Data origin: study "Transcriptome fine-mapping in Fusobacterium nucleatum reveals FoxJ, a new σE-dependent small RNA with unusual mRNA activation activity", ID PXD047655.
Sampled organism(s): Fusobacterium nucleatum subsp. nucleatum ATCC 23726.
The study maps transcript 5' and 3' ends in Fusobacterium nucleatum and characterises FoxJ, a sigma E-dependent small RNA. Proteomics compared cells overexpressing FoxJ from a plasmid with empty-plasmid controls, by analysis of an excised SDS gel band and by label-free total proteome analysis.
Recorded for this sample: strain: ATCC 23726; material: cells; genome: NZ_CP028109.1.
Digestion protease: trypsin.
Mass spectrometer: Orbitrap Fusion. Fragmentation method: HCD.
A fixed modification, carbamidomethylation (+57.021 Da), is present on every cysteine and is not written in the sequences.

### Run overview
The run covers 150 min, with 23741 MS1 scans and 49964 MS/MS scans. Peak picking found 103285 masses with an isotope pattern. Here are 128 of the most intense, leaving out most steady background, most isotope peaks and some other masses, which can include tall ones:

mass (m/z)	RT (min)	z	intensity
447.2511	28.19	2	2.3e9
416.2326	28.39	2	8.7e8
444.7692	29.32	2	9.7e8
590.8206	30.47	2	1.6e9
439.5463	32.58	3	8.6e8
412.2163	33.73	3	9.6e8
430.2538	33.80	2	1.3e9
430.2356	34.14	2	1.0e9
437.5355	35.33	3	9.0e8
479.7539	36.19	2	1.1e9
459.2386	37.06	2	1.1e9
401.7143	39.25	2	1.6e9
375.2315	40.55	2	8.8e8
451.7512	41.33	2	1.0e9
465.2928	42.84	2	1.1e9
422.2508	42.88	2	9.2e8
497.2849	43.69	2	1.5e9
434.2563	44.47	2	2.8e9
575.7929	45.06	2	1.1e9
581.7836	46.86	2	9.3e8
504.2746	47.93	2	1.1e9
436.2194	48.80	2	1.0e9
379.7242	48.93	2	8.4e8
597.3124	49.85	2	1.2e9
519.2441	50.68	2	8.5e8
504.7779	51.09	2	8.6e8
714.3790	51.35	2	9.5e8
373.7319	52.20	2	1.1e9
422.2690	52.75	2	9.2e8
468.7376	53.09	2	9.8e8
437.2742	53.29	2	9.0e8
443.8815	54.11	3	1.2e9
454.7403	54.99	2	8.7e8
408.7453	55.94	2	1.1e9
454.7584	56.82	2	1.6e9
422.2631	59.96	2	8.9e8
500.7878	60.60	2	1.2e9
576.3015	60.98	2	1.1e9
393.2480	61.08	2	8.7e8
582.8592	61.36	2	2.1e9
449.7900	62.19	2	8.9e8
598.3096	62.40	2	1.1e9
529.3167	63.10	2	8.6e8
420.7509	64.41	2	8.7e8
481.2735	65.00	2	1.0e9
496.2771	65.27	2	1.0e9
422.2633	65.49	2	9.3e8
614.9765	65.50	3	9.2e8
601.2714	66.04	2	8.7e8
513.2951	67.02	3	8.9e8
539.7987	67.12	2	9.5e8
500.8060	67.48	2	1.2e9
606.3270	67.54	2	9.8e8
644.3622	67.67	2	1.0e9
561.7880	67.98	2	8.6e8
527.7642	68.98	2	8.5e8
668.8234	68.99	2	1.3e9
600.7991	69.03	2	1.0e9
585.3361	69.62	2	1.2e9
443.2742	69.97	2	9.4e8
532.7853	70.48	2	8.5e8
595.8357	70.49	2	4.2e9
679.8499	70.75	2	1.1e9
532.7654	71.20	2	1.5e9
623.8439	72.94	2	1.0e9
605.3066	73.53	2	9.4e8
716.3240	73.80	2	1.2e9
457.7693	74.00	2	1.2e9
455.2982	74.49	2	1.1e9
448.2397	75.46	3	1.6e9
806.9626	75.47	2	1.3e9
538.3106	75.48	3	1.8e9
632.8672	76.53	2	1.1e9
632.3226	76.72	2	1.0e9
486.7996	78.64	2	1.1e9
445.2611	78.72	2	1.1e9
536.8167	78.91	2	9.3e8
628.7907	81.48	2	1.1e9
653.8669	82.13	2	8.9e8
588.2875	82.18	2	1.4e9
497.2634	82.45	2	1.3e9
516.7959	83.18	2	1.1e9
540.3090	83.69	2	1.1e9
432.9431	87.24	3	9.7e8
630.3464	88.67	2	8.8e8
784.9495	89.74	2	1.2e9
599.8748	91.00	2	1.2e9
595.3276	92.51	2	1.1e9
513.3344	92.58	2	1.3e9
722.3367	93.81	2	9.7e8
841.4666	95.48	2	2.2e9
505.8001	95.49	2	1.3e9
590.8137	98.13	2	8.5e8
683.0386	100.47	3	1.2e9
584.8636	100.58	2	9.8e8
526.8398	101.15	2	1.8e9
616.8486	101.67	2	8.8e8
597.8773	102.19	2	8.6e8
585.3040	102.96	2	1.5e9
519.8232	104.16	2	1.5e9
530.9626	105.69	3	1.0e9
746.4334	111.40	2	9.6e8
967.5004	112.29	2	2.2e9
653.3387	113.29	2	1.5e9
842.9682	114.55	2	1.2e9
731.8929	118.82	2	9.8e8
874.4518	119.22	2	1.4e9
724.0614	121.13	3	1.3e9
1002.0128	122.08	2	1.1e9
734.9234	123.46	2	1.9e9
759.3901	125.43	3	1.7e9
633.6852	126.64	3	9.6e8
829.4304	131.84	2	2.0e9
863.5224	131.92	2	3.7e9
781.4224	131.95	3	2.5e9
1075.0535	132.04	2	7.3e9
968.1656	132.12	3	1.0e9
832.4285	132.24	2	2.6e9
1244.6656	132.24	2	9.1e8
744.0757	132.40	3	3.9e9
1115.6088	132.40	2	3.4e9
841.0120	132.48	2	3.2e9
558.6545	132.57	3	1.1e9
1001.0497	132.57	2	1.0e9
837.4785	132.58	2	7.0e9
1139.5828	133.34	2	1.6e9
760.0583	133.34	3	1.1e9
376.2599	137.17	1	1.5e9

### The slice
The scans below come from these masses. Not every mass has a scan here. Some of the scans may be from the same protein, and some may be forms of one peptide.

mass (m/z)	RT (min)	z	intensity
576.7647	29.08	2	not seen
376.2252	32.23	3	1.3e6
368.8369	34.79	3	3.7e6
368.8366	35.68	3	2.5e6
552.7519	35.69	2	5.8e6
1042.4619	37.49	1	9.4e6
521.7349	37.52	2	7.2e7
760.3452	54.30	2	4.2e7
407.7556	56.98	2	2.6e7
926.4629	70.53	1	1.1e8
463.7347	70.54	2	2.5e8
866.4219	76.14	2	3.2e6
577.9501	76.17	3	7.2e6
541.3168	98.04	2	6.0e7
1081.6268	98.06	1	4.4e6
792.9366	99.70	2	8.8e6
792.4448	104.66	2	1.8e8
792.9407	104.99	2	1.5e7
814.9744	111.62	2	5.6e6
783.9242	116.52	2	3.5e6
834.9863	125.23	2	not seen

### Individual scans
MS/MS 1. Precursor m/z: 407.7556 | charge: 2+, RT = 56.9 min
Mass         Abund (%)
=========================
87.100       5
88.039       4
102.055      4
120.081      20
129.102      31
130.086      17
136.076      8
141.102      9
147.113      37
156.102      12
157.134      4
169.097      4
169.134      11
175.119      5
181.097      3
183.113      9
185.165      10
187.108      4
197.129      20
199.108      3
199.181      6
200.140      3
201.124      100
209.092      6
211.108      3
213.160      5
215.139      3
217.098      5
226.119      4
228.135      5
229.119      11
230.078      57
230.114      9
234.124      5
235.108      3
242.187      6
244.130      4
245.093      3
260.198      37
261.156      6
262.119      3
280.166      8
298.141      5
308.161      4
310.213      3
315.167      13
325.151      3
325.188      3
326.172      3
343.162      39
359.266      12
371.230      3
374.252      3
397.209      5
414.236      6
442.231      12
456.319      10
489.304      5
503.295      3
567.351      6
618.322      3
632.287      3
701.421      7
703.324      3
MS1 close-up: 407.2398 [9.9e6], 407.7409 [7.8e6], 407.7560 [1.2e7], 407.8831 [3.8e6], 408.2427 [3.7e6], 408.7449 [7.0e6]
Match: INN(deam)IVIK
Conf.: leaning
Not ruled out: IN(deam)NIVIK, doubtful
The peaks do not settle the modification site.
Protein: Cytosol non-specific dipeptidase (pepD, D5REV5)
Peak labels under the best match:
* 129.102 = y1-H2O
* 130.086 = y1-NH3
* 147.113 = y1
* 200.140 = a2
* 211.108 = b2-NH3
* 228.135 = b2
* 242.187 = y2-H2O
* 260.198 = y2
* 315.167 = a3
* 325.151 = b3-H2O
* 343.162 = b3
* 359.266 = y3
* 442.231 = int NN(deam)IV
* 701.421 = y6

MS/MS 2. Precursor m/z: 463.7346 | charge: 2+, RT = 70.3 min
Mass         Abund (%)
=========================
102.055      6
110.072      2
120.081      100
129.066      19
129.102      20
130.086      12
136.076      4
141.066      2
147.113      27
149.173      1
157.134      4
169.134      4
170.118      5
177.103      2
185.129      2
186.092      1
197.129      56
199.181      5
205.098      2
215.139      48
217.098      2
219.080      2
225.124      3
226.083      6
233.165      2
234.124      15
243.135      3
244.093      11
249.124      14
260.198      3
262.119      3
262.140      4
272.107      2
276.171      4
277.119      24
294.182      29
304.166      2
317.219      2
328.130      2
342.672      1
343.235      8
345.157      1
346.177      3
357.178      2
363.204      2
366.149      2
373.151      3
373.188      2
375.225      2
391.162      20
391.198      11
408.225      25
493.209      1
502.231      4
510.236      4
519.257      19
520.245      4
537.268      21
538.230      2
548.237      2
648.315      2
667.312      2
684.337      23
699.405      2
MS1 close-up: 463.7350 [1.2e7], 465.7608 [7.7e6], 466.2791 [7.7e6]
Match: EIFENFK
Conf.: confident
Protein: Cytosol non-specific dipeptidase (pepD, D5REV5)
Peak labels:
* 102.055 = a1
* 120.081 = immonium F
* 129.102 = y1-H2O
* 130.086 = y1-NH3
* 147.113 = y1
* 215.139 = a2
* 225.124 = b2-H2O
* 226.083 = int EN-H2O
* 234.124 = int NF-CO
* 243.135 = b2
* 244.093 = int EN
* 249.124 = int FE-CO
* 262.119 = int NF
* 276.171 = y2-H2O
* 277.119 = int FE
* 294.182 = y2
* 342.672 = y5^2
* 373.151 = int FEN-H2O
* 391.162 = int FEN
* 391.198 = y3-NH3
* 408.225 = y3
* 519.257 = y4-H2O
* 520.245 = y4-NH3
* 537.268 = y4
* 538.230 = int FENF
* 667.312 = y5-NH3
* 684.337 = y5

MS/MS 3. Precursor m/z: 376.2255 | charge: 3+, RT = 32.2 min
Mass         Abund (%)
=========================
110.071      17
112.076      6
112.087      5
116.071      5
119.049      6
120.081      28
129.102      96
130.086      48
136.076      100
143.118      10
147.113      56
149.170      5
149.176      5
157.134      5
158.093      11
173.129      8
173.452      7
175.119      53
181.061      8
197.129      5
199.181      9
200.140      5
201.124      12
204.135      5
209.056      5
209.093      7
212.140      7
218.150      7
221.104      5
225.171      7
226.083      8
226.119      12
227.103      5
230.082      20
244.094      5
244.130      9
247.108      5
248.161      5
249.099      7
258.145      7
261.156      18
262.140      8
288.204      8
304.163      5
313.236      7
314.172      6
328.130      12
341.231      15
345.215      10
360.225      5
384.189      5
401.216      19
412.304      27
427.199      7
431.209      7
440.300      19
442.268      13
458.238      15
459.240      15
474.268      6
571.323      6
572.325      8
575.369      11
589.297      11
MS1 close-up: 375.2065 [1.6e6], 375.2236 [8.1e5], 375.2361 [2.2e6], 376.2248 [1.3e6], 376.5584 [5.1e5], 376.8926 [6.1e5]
Match: KLENLKPER
Conf.: doubtful
Protein: a variant or close relative of Cytosol non-specific dipeptidase (pepD, D5REV5), if the peptide is right
Peak labels:
* 112.087 = immonium R-NH3
* 158.093 = y1-NH3
* 175.119 = y1
* 304.163 = y2
* 384.189 = y3-NH3
* 401.216 = y3

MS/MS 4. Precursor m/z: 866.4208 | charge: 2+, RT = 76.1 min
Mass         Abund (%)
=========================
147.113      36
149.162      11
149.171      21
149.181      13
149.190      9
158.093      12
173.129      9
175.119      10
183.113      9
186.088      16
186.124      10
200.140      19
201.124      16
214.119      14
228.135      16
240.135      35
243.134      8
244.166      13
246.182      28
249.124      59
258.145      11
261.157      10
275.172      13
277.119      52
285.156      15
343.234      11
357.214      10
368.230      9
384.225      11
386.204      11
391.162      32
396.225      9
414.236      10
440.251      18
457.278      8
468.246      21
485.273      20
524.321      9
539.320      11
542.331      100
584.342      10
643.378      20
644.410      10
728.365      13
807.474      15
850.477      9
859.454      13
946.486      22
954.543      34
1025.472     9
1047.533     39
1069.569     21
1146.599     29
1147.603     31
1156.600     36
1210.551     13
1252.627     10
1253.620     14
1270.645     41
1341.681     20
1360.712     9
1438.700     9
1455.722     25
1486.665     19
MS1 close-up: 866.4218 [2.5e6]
Match: FENANSDFYRLEVK
Conf.: confident
Protein: Cytosol non-specific dipeptidase (pepD, D5REV5)
Peak labels:
* 147.113 = y1
* 246.182 = y2
* 249.124 = a2
* 277.119 = b2
* 357.214 = y3-H2O
* 391.162 = b3
* 644.410 = y5
* 728.365 = y12^2
* 807.474 = y6
* 954.543 = y7
* 1069.569 = y8
* 1156.600 = y9
* 1252.627 = y10-H2O
* 1253.620 = y10-NH3
* 1270.645 = y10
* 1341.681 = y11
* 1438.700 = y12-NH3
* 1455.722 = y12
* 1486.665 = b12
Likely interfering peptide: VTGLNVVTSSETPGLGAK (2+), giving b2 201.124, b3 258.145, y3 275.172, b5 485.273, y6 542.331, b6 584.342, y7 643.378, y9 859.454, y10 946.486, y11 1047.533, y12 1146.599

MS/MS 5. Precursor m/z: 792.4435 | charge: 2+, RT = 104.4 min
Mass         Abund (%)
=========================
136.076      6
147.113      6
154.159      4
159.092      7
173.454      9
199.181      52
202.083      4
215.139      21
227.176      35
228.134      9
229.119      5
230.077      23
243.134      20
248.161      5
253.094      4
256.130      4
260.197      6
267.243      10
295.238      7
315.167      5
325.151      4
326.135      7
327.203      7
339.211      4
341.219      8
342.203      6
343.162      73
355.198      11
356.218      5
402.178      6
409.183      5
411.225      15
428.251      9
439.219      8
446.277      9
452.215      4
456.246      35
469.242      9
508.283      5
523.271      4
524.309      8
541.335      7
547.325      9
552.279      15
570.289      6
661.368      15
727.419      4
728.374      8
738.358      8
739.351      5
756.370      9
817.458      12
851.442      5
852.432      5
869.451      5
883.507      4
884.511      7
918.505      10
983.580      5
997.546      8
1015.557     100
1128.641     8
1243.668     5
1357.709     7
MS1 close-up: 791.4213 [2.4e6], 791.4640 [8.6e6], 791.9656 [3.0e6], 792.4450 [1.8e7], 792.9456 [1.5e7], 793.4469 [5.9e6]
Match: ILNDLPTGVNTWLK
Conf.: tentative
Not ruled out: LLNDLPTGVNTWLK, tentative
The I/L forms fit the peaks equally well.
Protein: Cytosol non-specific dipeptidase (pepD, D5REV5)
Peak labels under the best match:
* 147.113 = y1
* 159.092 = immonium W
* 199.181 = a2
* 202.083 = int ND-CO
* 227.176 = b2
* 228.134 = int LN
* 229.119 = int DL
* 230.077 = int ND
* 256.130 = int PTG
* 260.197 = y2
* 315.167 = int VNT
* 341.219 = b3
* 343.162 = int LND
* 355.198 = int PTGV
* 402.178 = int NTW
* 428.251 = a4
* 439.219 = b4-NH3
* 446.277 = y3
* 456.246 = b4
* 469.242 = int PTGVN
* 508.283 = y9^2
* 547.325 = y4
* 570.289 = int PTGVNT
* 661.368 = y5
* 817.458 = y7
* 918.505 = y8
* 997.546 = y9-H2O
* 1015.557 = y9
* 1128.641 = y10
* 1243.668 = y11
* 1357.709 = y12

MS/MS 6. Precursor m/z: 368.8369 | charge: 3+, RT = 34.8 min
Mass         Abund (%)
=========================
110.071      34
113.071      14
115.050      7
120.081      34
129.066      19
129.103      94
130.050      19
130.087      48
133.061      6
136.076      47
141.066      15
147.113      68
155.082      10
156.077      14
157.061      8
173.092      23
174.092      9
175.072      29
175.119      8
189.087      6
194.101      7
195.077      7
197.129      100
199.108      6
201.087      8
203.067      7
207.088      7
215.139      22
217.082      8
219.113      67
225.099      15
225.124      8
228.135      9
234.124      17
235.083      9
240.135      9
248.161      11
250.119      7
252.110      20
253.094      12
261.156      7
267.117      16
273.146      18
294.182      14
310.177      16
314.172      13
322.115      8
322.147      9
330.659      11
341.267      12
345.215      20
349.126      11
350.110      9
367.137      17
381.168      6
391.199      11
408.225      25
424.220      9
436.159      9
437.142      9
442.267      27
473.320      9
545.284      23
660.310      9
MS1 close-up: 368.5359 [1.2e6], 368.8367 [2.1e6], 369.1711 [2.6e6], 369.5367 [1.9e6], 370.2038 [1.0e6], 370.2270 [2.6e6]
Match: ELDSDHNFK
Conf.: confident
Protein: Cytosol non-specific dipeptidase (pepD, D5REV5) (or a close relative)
Peak labels:
* 110.071 = immonium H
* 120.081 = immonium F
* 129.103 = y1-H2O
* 130.087 = y1-NH3
* 147.113 = y1
* 215.139 = a2
* 225.124 = b2-H2O
* 273.146 = y4^2
* 294.182 = y2
* 322.147 = y5-NH3^2
* 330.659 = y5^2
* 367.137 = int DHN
* 391.199 = y3-NH3
* 408.225 = y3
* 545.284 = y4
* 660.310 = y5

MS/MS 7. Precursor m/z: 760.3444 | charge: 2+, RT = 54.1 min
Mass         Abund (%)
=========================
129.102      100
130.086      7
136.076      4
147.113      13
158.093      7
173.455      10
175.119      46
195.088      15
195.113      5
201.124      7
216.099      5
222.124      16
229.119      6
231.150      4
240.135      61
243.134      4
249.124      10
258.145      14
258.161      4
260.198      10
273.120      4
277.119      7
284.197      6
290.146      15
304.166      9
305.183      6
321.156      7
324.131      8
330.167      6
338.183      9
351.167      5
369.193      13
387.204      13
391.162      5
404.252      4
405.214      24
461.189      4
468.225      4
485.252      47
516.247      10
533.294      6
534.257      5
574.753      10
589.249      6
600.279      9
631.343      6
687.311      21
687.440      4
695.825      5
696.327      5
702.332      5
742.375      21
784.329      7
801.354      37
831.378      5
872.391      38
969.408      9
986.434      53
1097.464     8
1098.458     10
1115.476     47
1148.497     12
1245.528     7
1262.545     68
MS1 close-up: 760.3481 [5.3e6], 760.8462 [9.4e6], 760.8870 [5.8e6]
Match: EKFENANSDFYR
Conf.: confident
Protein: Cytosol non-specific dipeptidase (pepD, D5REV5)
Peak labels:
* 136.076 = immonium Y
* 158.093 = y1-NH3
* 175.119 = y1
* 240.135 = b2-H2O
* 249.124 = int FE-CO
* 258.145 = b2
* 273.120 = int ANS
* 277.119 = int FE
* 321.156 = y2-NH3
* 338.183 = y2
* 351.167 = b6-H2O^2
* 387.204 = b3-H2O
* 391.162 = int FEN
* 405.214 = b3
* 468.225 = y3-NH3
* 485.252 = y3
* 516.247 = b4-H2O
* 534.257 = b4
* 600.279 = y4
* 687.311 = y5
* 695.825 = y11^2
* 696.327 = y11^2 13C
* 784.329 = y6-NH3
* 801.354 = y6
* 872.391 = y7
* 969.408 = y8-NH3
* 986.434 = y8
* 1097.464 = y9-H2O
* 1098.458 = y9-NH3
* 1115.476 = y9
* 1245.528 = y10-NH3
* 1262.545 = y10
Likely interfering peptide: GHEHQLETTDILK (2+), giving y1 147.113, b2 195.088, y2 260.198, b3 324.131, b4 461.189, b5 589.249, b6 702.332, b7 831.378, b10 1148.497

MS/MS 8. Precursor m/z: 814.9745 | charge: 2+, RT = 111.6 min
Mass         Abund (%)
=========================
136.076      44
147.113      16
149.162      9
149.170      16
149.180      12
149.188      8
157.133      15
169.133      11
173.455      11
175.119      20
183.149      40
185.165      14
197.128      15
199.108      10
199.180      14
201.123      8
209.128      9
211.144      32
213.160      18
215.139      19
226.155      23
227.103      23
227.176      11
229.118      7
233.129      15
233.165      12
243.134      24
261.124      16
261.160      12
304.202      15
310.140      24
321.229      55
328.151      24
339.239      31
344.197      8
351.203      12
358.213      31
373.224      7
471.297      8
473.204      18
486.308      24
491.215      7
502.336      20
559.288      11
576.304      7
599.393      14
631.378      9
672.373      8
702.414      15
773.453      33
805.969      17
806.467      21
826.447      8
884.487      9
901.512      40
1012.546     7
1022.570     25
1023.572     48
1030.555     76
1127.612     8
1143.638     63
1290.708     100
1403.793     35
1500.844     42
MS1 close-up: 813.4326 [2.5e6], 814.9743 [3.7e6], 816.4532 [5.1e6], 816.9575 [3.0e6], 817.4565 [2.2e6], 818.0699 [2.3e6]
Match: KPIFIEQAAELLTR
Conf.: confident
Protein: SIS domain protein (HMPREF0397_0269, D5RAN4)
Peak labels:
* 175.119 = y1
* 183.149 = int PI-CO
* 197.128 = int LT-H2O
* 199.180 = int LL-CO
* 209.128 = b2-NH3
* 211.144 = int PI
* 215.139 = int LT
* 226.155 = b2
* 227.176 = int LL
* 233.165 = int IF-CO
* 243.134 = int IE
* 261.160 = int IF
* 321.229 = b3-H2O
* 339.239 = b3
* 358.213 = int PIF
* 471.297 = int PIFI
* 486.308 = b4
* 502.336 = y4
* 599.393 = b5
* 631.378 = y5
* 702.414 = y6
* 773.453 = y7
* 805.969 = p-H2O^2
* 806.467 = p-NH3^2
* 884.487 = y8-NH3
* 901.512 = y8
* 1012.546 = y9-H2O
* 1030.555 = y9
* 1127.612 = b10
* 1143.638 = y10
* 1290.708 = y11
* 1403.793 = y12
* 1500.844 = y13
Likely interfering peptide: YPETIPVFTNIGFK (2+), giving y1 147.113, b2 261.124, y3 351.203, b4 491.215, y7 826.447, y9 1022.570

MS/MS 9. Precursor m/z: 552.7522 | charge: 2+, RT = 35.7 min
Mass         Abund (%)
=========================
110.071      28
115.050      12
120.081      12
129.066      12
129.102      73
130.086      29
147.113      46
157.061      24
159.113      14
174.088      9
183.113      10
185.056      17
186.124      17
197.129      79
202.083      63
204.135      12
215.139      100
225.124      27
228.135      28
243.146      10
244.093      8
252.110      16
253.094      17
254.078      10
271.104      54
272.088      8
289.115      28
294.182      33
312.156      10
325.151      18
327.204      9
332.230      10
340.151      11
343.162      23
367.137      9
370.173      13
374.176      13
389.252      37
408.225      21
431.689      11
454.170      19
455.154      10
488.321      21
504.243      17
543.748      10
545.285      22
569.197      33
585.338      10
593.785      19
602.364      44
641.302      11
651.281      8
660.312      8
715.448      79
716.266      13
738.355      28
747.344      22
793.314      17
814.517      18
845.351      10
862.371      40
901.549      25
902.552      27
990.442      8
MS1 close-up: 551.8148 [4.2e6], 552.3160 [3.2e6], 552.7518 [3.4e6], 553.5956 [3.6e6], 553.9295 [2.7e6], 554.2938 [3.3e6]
Same neutral mass as scan 6, at another charge. The peaks in common include scan 6's y1, y2, y3, y4 and y5.
Match: ELDSDHNFK
Conf.: confident
Protein: Cytosol non-specific dipeptidase (pepD, D5REV5) (or a close relative)
Peak labels:
* 110.071 = immonium H
* 120.081 = immonium F
* 129.102 = y1-H2O
* 130.086 = y1-NH3
* 147.113 = y1
* 215.139 = a2
* 225.124 = b2-H2O
* 294.182 = y2
* 340.151 = b3-H2O
* 367.137 = int DHN
* 374.176 = y6^2
* 408.225 = y3
* 431.689 = y7^2
* 454.170 = int SDHN
* 455.154 = int DSDH
* 543.748 = p-H2O^2
* 545.285 = y4
* 660.312 = y5
* 747.344 = y6
* 793.314 = b7-H2O
* 845.351 = y7-NH3
* 862.371 = y7
Likely interfering peptide: SNSVINVGGKK (2+), giving b2 202.083, b3 289.115, y3 332.230, y4 389.252, y5 488.321, y6 602.364, y7 715.448, y8 814.517, y9 901.549

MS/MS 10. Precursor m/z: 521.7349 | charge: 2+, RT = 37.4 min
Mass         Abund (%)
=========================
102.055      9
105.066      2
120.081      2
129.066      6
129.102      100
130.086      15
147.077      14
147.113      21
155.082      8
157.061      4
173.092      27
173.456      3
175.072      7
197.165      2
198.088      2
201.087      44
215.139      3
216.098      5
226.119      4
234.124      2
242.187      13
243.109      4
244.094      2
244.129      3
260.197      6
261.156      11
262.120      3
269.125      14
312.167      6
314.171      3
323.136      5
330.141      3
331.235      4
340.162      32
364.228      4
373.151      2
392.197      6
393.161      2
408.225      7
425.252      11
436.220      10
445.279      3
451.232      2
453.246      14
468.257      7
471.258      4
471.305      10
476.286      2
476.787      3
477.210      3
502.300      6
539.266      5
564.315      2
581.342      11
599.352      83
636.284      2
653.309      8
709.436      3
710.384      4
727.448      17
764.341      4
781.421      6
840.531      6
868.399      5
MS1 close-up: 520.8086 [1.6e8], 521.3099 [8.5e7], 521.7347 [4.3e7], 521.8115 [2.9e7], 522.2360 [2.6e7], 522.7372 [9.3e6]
Match: SSSQNFMNK
Conf.: confident
Protein: Cytosol non-specific dipeptidase (pepD, D5REV5)
Peak labels:
* 120.081 = immonium F
* 129.102 = y1-H2O
* 130.086 = y1-NH3
* 147.077 = a2
* 147.113 = y1
* 157.061 = b2-H2O
* 175.072 = b2
* 244.094 = b3-H2O
* 244.129 = y2-NH3
* 261.156 = y2
* 392.197 = y3
* 539.266 = y4
* 636.284 = y5-NH3
* 653.309 = y5
* 764.341 = y6-NH3
* 868.399 = y7
Likely interfering peptide: AEIKPGNALK (2+), giving b2 201.087, y2 260.197, b3 314.171, y3 331.235, y4 445.279, y5 502.300, y6 599.352, b7 710.384, y7 727.448, b8 781.421, y8 840.531

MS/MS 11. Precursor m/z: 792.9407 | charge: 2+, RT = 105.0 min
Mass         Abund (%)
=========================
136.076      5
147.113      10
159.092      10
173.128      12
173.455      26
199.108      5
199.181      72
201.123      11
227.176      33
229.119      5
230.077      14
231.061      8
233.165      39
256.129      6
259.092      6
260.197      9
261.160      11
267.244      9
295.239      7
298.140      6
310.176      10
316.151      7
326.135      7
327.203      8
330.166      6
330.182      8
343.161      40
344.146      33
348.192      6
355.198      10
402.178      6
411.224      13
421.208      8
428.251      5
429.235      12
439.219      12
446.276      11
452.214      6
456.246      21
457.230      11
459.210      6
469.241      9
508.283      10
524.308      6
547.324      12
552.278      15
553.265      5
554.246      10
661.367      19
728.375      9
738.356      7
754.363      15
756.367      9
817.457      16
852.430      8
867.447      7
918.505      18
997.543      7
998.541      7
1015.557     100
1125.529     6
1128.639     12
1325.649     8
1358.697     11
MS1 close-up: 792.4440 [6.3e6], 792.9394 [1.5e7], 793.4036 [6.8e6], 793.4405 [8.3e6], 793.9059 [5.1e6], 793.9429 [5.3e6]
Match: ILNDLPTGVNTWLK isolated at M+1
Conf.: tentative
Not ruled out: ILN(deam)DLPTGVNTWLK, tentative
The 1 Da shift has two readings: isotope or deamidation.
Protein: Cytosol non-specific dipeptidase (pepD, D5REV5)
Peak labels under the best match:
* 147.113 = y1
* 159.092 = immonium W
* 199.108 = int PT
* 199.181 = a2
* 201.123 = int DL-CO
* 227.176 = b2
* 229.119 = int DL
* 230.077 = int ND
* 256.129 = int PTG
* 260.197 = y2
* 343.161 = int LND
* 355.198 = int PTGV
* 402.178 = int NTW
* 428.251 = a4
* 439.219 = b4-NH3
* 446.276 = y3
* 456.246 = b4
* 469.241 = int PTGVN
* 508.283 = y9^2
* 547.324 = y4
* 661.367 = y5
* 817.457 = y7
* 918.505 = y8
* 997.543 = y9-H2O
* 998.541 = y9-H2O 13C
* 1015.557 = y9
* 1128.639 = y10

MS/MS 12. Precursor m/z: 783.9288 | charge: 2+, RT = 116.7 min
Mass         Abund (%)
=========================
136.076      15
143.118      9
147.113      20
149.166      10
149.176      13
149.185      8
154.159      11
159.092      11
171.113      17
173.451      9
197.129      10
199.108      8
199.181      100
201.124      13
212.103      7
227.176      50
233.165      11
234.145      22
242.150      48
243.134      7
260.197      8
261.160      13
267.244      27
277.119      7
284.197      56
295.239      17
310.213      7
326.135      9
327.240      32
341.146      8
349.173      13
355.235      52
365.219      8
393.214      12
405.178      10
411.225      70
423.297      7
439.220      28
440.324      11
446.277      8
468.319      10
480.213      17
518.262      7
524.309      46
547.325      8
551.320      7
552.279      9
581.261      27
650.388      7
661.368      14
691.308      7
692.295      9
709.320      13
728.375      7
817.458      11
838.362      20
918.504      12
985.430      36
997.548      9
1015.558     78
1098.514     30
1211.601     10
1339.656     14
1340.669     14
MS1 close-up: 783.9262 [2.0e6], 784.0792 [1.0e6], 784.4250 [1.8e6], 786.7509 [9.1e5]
Match: ILN(-nh3)DLPTGVNTWLK
Conf.: leaning
Not ruled out: LLN(-nh3)DLPTGVNTWLK, doubtful
The I/L forms fit the peaks equally well.
Protein: Cytosol non-specific dipeptidase (pepD, D5REV5), if the peptide is right
Peak labels under the best match:
* 147.113 = y1
* 159.092 = immonium W
* 199.181 = a2
* 227.176 = b2
* 260.197 = y2
* 326.135 = int LN(-nh3)D
* 411.225 = a4
* 439.220 = b4
* 446.277 = y3
* 547.325 = y4
* 661.368 = y5
* 817.458 = y7
* 918.504 = y8
* 997.548 = y9-H2O
* 1015.558 = y9

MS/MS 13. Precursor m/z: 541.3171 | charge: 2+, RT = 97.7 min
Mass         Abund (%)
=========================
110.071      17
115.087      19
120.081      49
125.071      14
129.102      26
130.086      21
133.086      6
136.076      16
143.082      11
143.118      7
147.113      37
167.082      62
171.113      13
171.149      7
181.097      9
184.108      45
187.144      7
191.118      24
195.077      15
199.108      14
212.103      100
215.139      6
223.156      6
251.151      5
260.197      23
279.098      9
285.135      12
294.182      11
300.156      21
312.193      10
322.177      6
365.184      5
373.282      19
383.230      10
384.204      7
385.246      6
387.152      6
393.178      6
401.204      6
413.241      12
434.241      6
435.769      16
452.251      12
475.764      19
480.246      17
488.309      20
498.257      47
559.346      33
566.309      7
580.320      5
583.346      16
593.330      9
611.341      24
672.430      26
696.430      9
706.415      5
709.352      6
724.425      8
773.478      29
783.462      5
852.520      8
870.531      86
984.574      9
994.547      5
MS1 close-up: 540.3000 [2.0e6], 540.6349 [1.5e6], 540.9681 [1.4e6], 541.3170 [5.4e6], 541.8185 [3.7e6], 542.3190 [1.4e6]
Match: PNPTLADLLK
Conf.: fairly confident
Peak labels:
* 129.102 = y1-H2O
* 130.086 = y1-NH3
* 147.113 = y1
* 171.113 = int PT-CO
* 181.097 = int PT-H2O
* 184.108 = a2
* 187.144 = int TL-CO
* 195.077 = b2-NH3
* 199.108 = int PT
* 212.103 = b2
* 215.139 = int TL
* 260.197 = y2
* 294.182 = int PTL-H2O
* 300.156 = int LAD
* 312.193 = int PTL
* 373.282 = y3
* 383.230 = int PTLA
* 393.178 = b4-NH3
* 401.204 = int TLAD
* 413.241 = int LADL
* 435.769 = y8^2
* 488.309 = y4
* 498.257 = int PTLAD
* 559.346 = y5
* 611.341 = int PTLADL
* 672.430 = y6
* 709.352 = b7
* 773.478 = y7
* 852.520 = y8-H2O
* 870.531 = y8
* 984.574 = y9

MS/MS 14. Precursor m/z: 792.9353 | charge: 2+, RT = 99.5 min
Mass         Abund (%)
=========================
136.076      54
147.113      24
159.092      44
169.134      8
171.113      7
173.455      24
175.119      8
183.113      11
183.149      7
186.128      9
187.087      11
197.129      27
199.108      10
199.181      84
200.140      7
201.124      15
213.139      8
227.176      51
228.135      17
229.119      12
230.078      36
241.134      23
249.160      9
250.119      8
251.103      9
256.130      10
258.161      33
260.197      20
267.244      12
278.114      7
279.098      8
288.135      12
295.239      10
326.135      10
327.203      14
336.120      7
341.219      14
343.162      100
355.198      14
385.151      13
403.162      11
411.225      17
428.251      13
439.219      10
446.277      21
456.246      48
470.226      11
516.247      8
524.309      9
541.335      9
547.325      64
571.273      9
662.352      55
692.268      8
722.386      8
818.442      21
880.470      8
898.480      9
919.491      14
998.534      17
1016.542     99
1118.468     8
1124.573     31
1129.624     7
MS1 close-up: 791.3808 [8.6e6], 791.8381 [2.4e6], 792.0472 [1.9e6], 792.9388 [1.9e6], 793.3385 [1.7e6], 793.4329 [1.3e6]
Match: ILNDLPTGVN(deam)TWLK
Conf.: fairly confident
Not ruled out: LLNDLPTGVN(deam)TWLK, doubtful
The I/L forms fit the peaks equally well.
Protein: Cytosol non-specific dipeptidase (pepD, D5REV5)
Peak labels under the best match:
* 147.113 = y1
* 159.092 = immonium W
* 171.113 = int PT-CO
* 199.108 = int PT
* 199.181 = a2
* 200.140 = int LN-CO
* 201.124 = int DL-CO
* 227.176 = b2
* 228.135 = int LN
* 229.119 = int DL
* 230.078 = int ND
* 256.130 = int PTG
* 260.197 = y2
* 288.135 = int TW
* 341.219 = b3
* 343.162 = int LND
* 355.198 = int PTGV
* 385.151 = int N(deam)TW-H2O
* 403.162 = int N(deam)TW
* 428.251 = a4
* 439.219 = b4-NH3
* 446.277 = y3
* 456.246 = b4
* 470.226 = int PTGVN(deam)
* 516.247 = int N(deam)TWL
* 547.325 = y4
* 571.273 = int PTGVN(deam)T
* 662.352 = y5
* 818.442 = y7
* 919.491 = y8
* 998.534 = y9-H2O
* 1016.542 = y9
* 1129.624 = y10

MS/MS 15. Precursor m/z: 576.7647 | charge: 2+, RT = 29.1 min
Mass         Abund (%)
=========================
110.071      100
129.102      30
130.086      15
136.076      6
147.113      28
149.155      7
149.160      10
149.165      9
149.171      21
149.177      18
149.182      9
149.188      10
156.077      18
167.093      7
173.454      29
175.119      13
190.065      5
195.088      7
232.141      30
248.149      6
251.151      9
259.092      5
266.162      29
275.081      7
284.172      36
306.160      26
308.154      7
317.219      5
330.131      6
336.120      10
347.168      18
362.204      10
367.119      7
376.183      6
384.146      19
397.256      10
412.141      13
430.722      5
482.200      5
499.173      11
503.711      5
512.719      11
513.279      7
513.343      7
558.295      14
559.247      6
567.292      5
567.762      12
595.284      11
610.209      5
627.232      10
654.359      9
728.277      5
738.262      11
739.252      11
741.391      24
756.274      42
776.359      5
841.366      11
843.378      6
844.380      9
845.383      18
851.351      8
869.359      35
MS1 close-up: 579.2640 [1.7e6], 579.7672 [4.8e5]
Match: CGGHSGAEIHK
Conf.: confident
Protein: Cytosol non-specific dipeptidase (pepD, D5REV5)
Peak labels:
* 110.071 = immonium H
* 129.102 = y1-H2O
* 130.086 = y1-NH3
* 147.113 = y1
* 167.093 = int GH-CO
* 190.065 = a2
* 195.088 = int GH
* 251.151 = int IH
* 266.162 = y2-H2O
* 275.081 = b3
* 284.172 = y2
* 384.146 = a4
* 397.256 = y3
* 412.141 = b4
* 430.722 = y8-H2O^2
* 499.173 = b5
* 503.711 = b10^2
* 567.762 = p-H2O^2
* 627.232 = b7
* 654.359 = y6
* 728.277 = a8
* 738.262 = b8-H2O
* 741.391 = y7
* 756.274 = b8
* 841.366 = a9
* 851.351 = b9-H2O
* 869.359 = b9

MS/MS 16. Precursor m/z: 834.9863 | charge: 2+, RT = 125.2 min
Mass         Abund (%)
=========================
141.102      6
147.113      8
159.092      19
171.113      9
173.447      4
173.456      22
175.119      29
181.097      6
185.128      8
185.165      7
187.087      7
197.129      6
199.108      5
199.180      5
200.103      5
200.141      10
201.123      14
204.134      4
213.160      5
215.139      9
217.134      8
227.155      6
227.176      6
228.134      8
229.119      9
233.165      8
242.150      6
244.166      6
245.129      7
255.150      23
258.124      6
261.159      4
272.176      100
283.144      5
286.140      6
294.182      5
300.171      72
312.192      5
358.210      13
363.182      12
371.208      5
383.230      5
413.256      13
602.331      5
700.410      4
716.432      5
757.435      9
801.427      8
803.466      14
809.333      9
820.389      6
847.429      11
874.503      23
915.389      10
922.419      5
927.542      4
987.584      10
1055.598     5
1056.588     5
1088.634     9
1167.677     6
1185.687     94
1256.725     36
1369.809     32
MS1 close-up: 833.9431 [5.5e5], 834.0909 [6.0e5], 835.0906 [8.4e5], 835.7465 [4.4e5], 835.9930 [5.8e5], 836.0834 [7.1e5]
Match: WIIAPTIASTILVDR
Conf.: confident
Protein: SIS domain protein (HMPREF0397_0269, D5RAN4)
Peak labels:
* 159.092 = immonium W
* 171.113 = int PT-CO
* 175.119 = y1
* 181.097 = int PT-H2O
* 185.128 = int IA
* 185.165 = int LV-CO
* 197.129 = int TI-H2O
* 199.108 = int PT
* 199.180 = int II-CO
* 213.160 = int LV
* 215.139 = int TI
* 227.176 = int II
* 272.176 = a2
* 294.182 = int PTI-H2O
* 300.171 = b2
* 312.192 = int PTI
* 371.208 = y3-H2O
* 383.230 = int IAPT
* 413.256 = b3
* 716.432 = y6
* 803.466 = y7
* 874.503 = y8
* 987.584 = y9
* 1088.634 = y10
* 1167.677 = b11
* 1185.687 = y11
* 1256.725 = y12
* 1369.809 = y13

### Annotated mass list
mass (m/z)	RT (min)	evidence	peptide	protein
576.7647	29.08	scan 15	CGGHSGAEIHK	pepD
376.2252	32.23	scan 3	KLENLKPER (only a guess)	a variant or close relative of pepD, if the peptide is right
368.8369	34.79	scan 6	ELDSDHNFK	pepD (or a close relative)
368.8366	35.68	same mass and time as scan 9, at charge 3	ELDSDHNFK	pepD (or a close relative)
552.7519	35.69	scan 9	ELDSDHNFK	pepD (or a close relative)
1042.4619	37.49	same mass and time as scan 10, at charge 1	SSSQNFMNK	pepD
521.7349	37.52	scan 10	SSSQNFMNK	pepD
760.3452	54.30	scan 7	EKFENANSDFYR	pepD
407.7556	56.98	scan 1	INN(deam)IVIK (site uncertain)	pepD
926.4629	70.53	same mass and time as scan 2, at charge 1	EIFENFK	pepD
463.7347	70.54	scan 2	EIFENFK	pepD
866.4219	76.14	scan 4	FENANSDFYRLEVK	pepD
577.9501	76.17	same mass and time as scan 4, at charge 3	FENANSDFYRLEVK	pepD
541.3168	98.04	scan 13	PNPTLADLLK	-
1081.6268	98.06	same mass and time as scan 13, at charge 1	PNPTLADLLK	-
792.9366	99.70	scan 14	ILNDLPTGVN(deam)TWLK	pepD
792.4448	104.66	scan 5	ILNDLPTGVNTWLK (I or L uncertain)	pepD
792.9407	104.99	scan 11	ILNDLPTGVNTWLK isolated at M+1 (uncertain)	pepD
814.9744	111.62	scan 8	KPIFIEQAAELLTR	SIS domain protein (D5RAN4)
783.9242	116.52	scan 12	ILN(-nh3)DLPTGVNTWLK (uncertain)	pepD, if the peptide is right
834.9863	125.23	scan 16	WIIAPTIASTILVDR	SIS domain protein (D5RAN4)

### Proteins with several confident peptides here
- Scans 1, 2, 4, 5, 6, 7, 9, 10, 11, 14 and 15: 8 peptides of Cytosol non-specific dipeptidase (pepD, D5REV5). These scans cover residues 53-59, 85-93, 196-211, 214-224, 273-281, 284-290 and 326-339 of its 486 residues. 1 of the peptides could also come from a close relative. Scans 3 and 12 may belong here too.
- Scans 8 and 16: 2 peptides of SIS domain protein (HMPREF0397_0269, D5RAN4). These scans cover residues 69-82 and 304-318 of its 342 residues.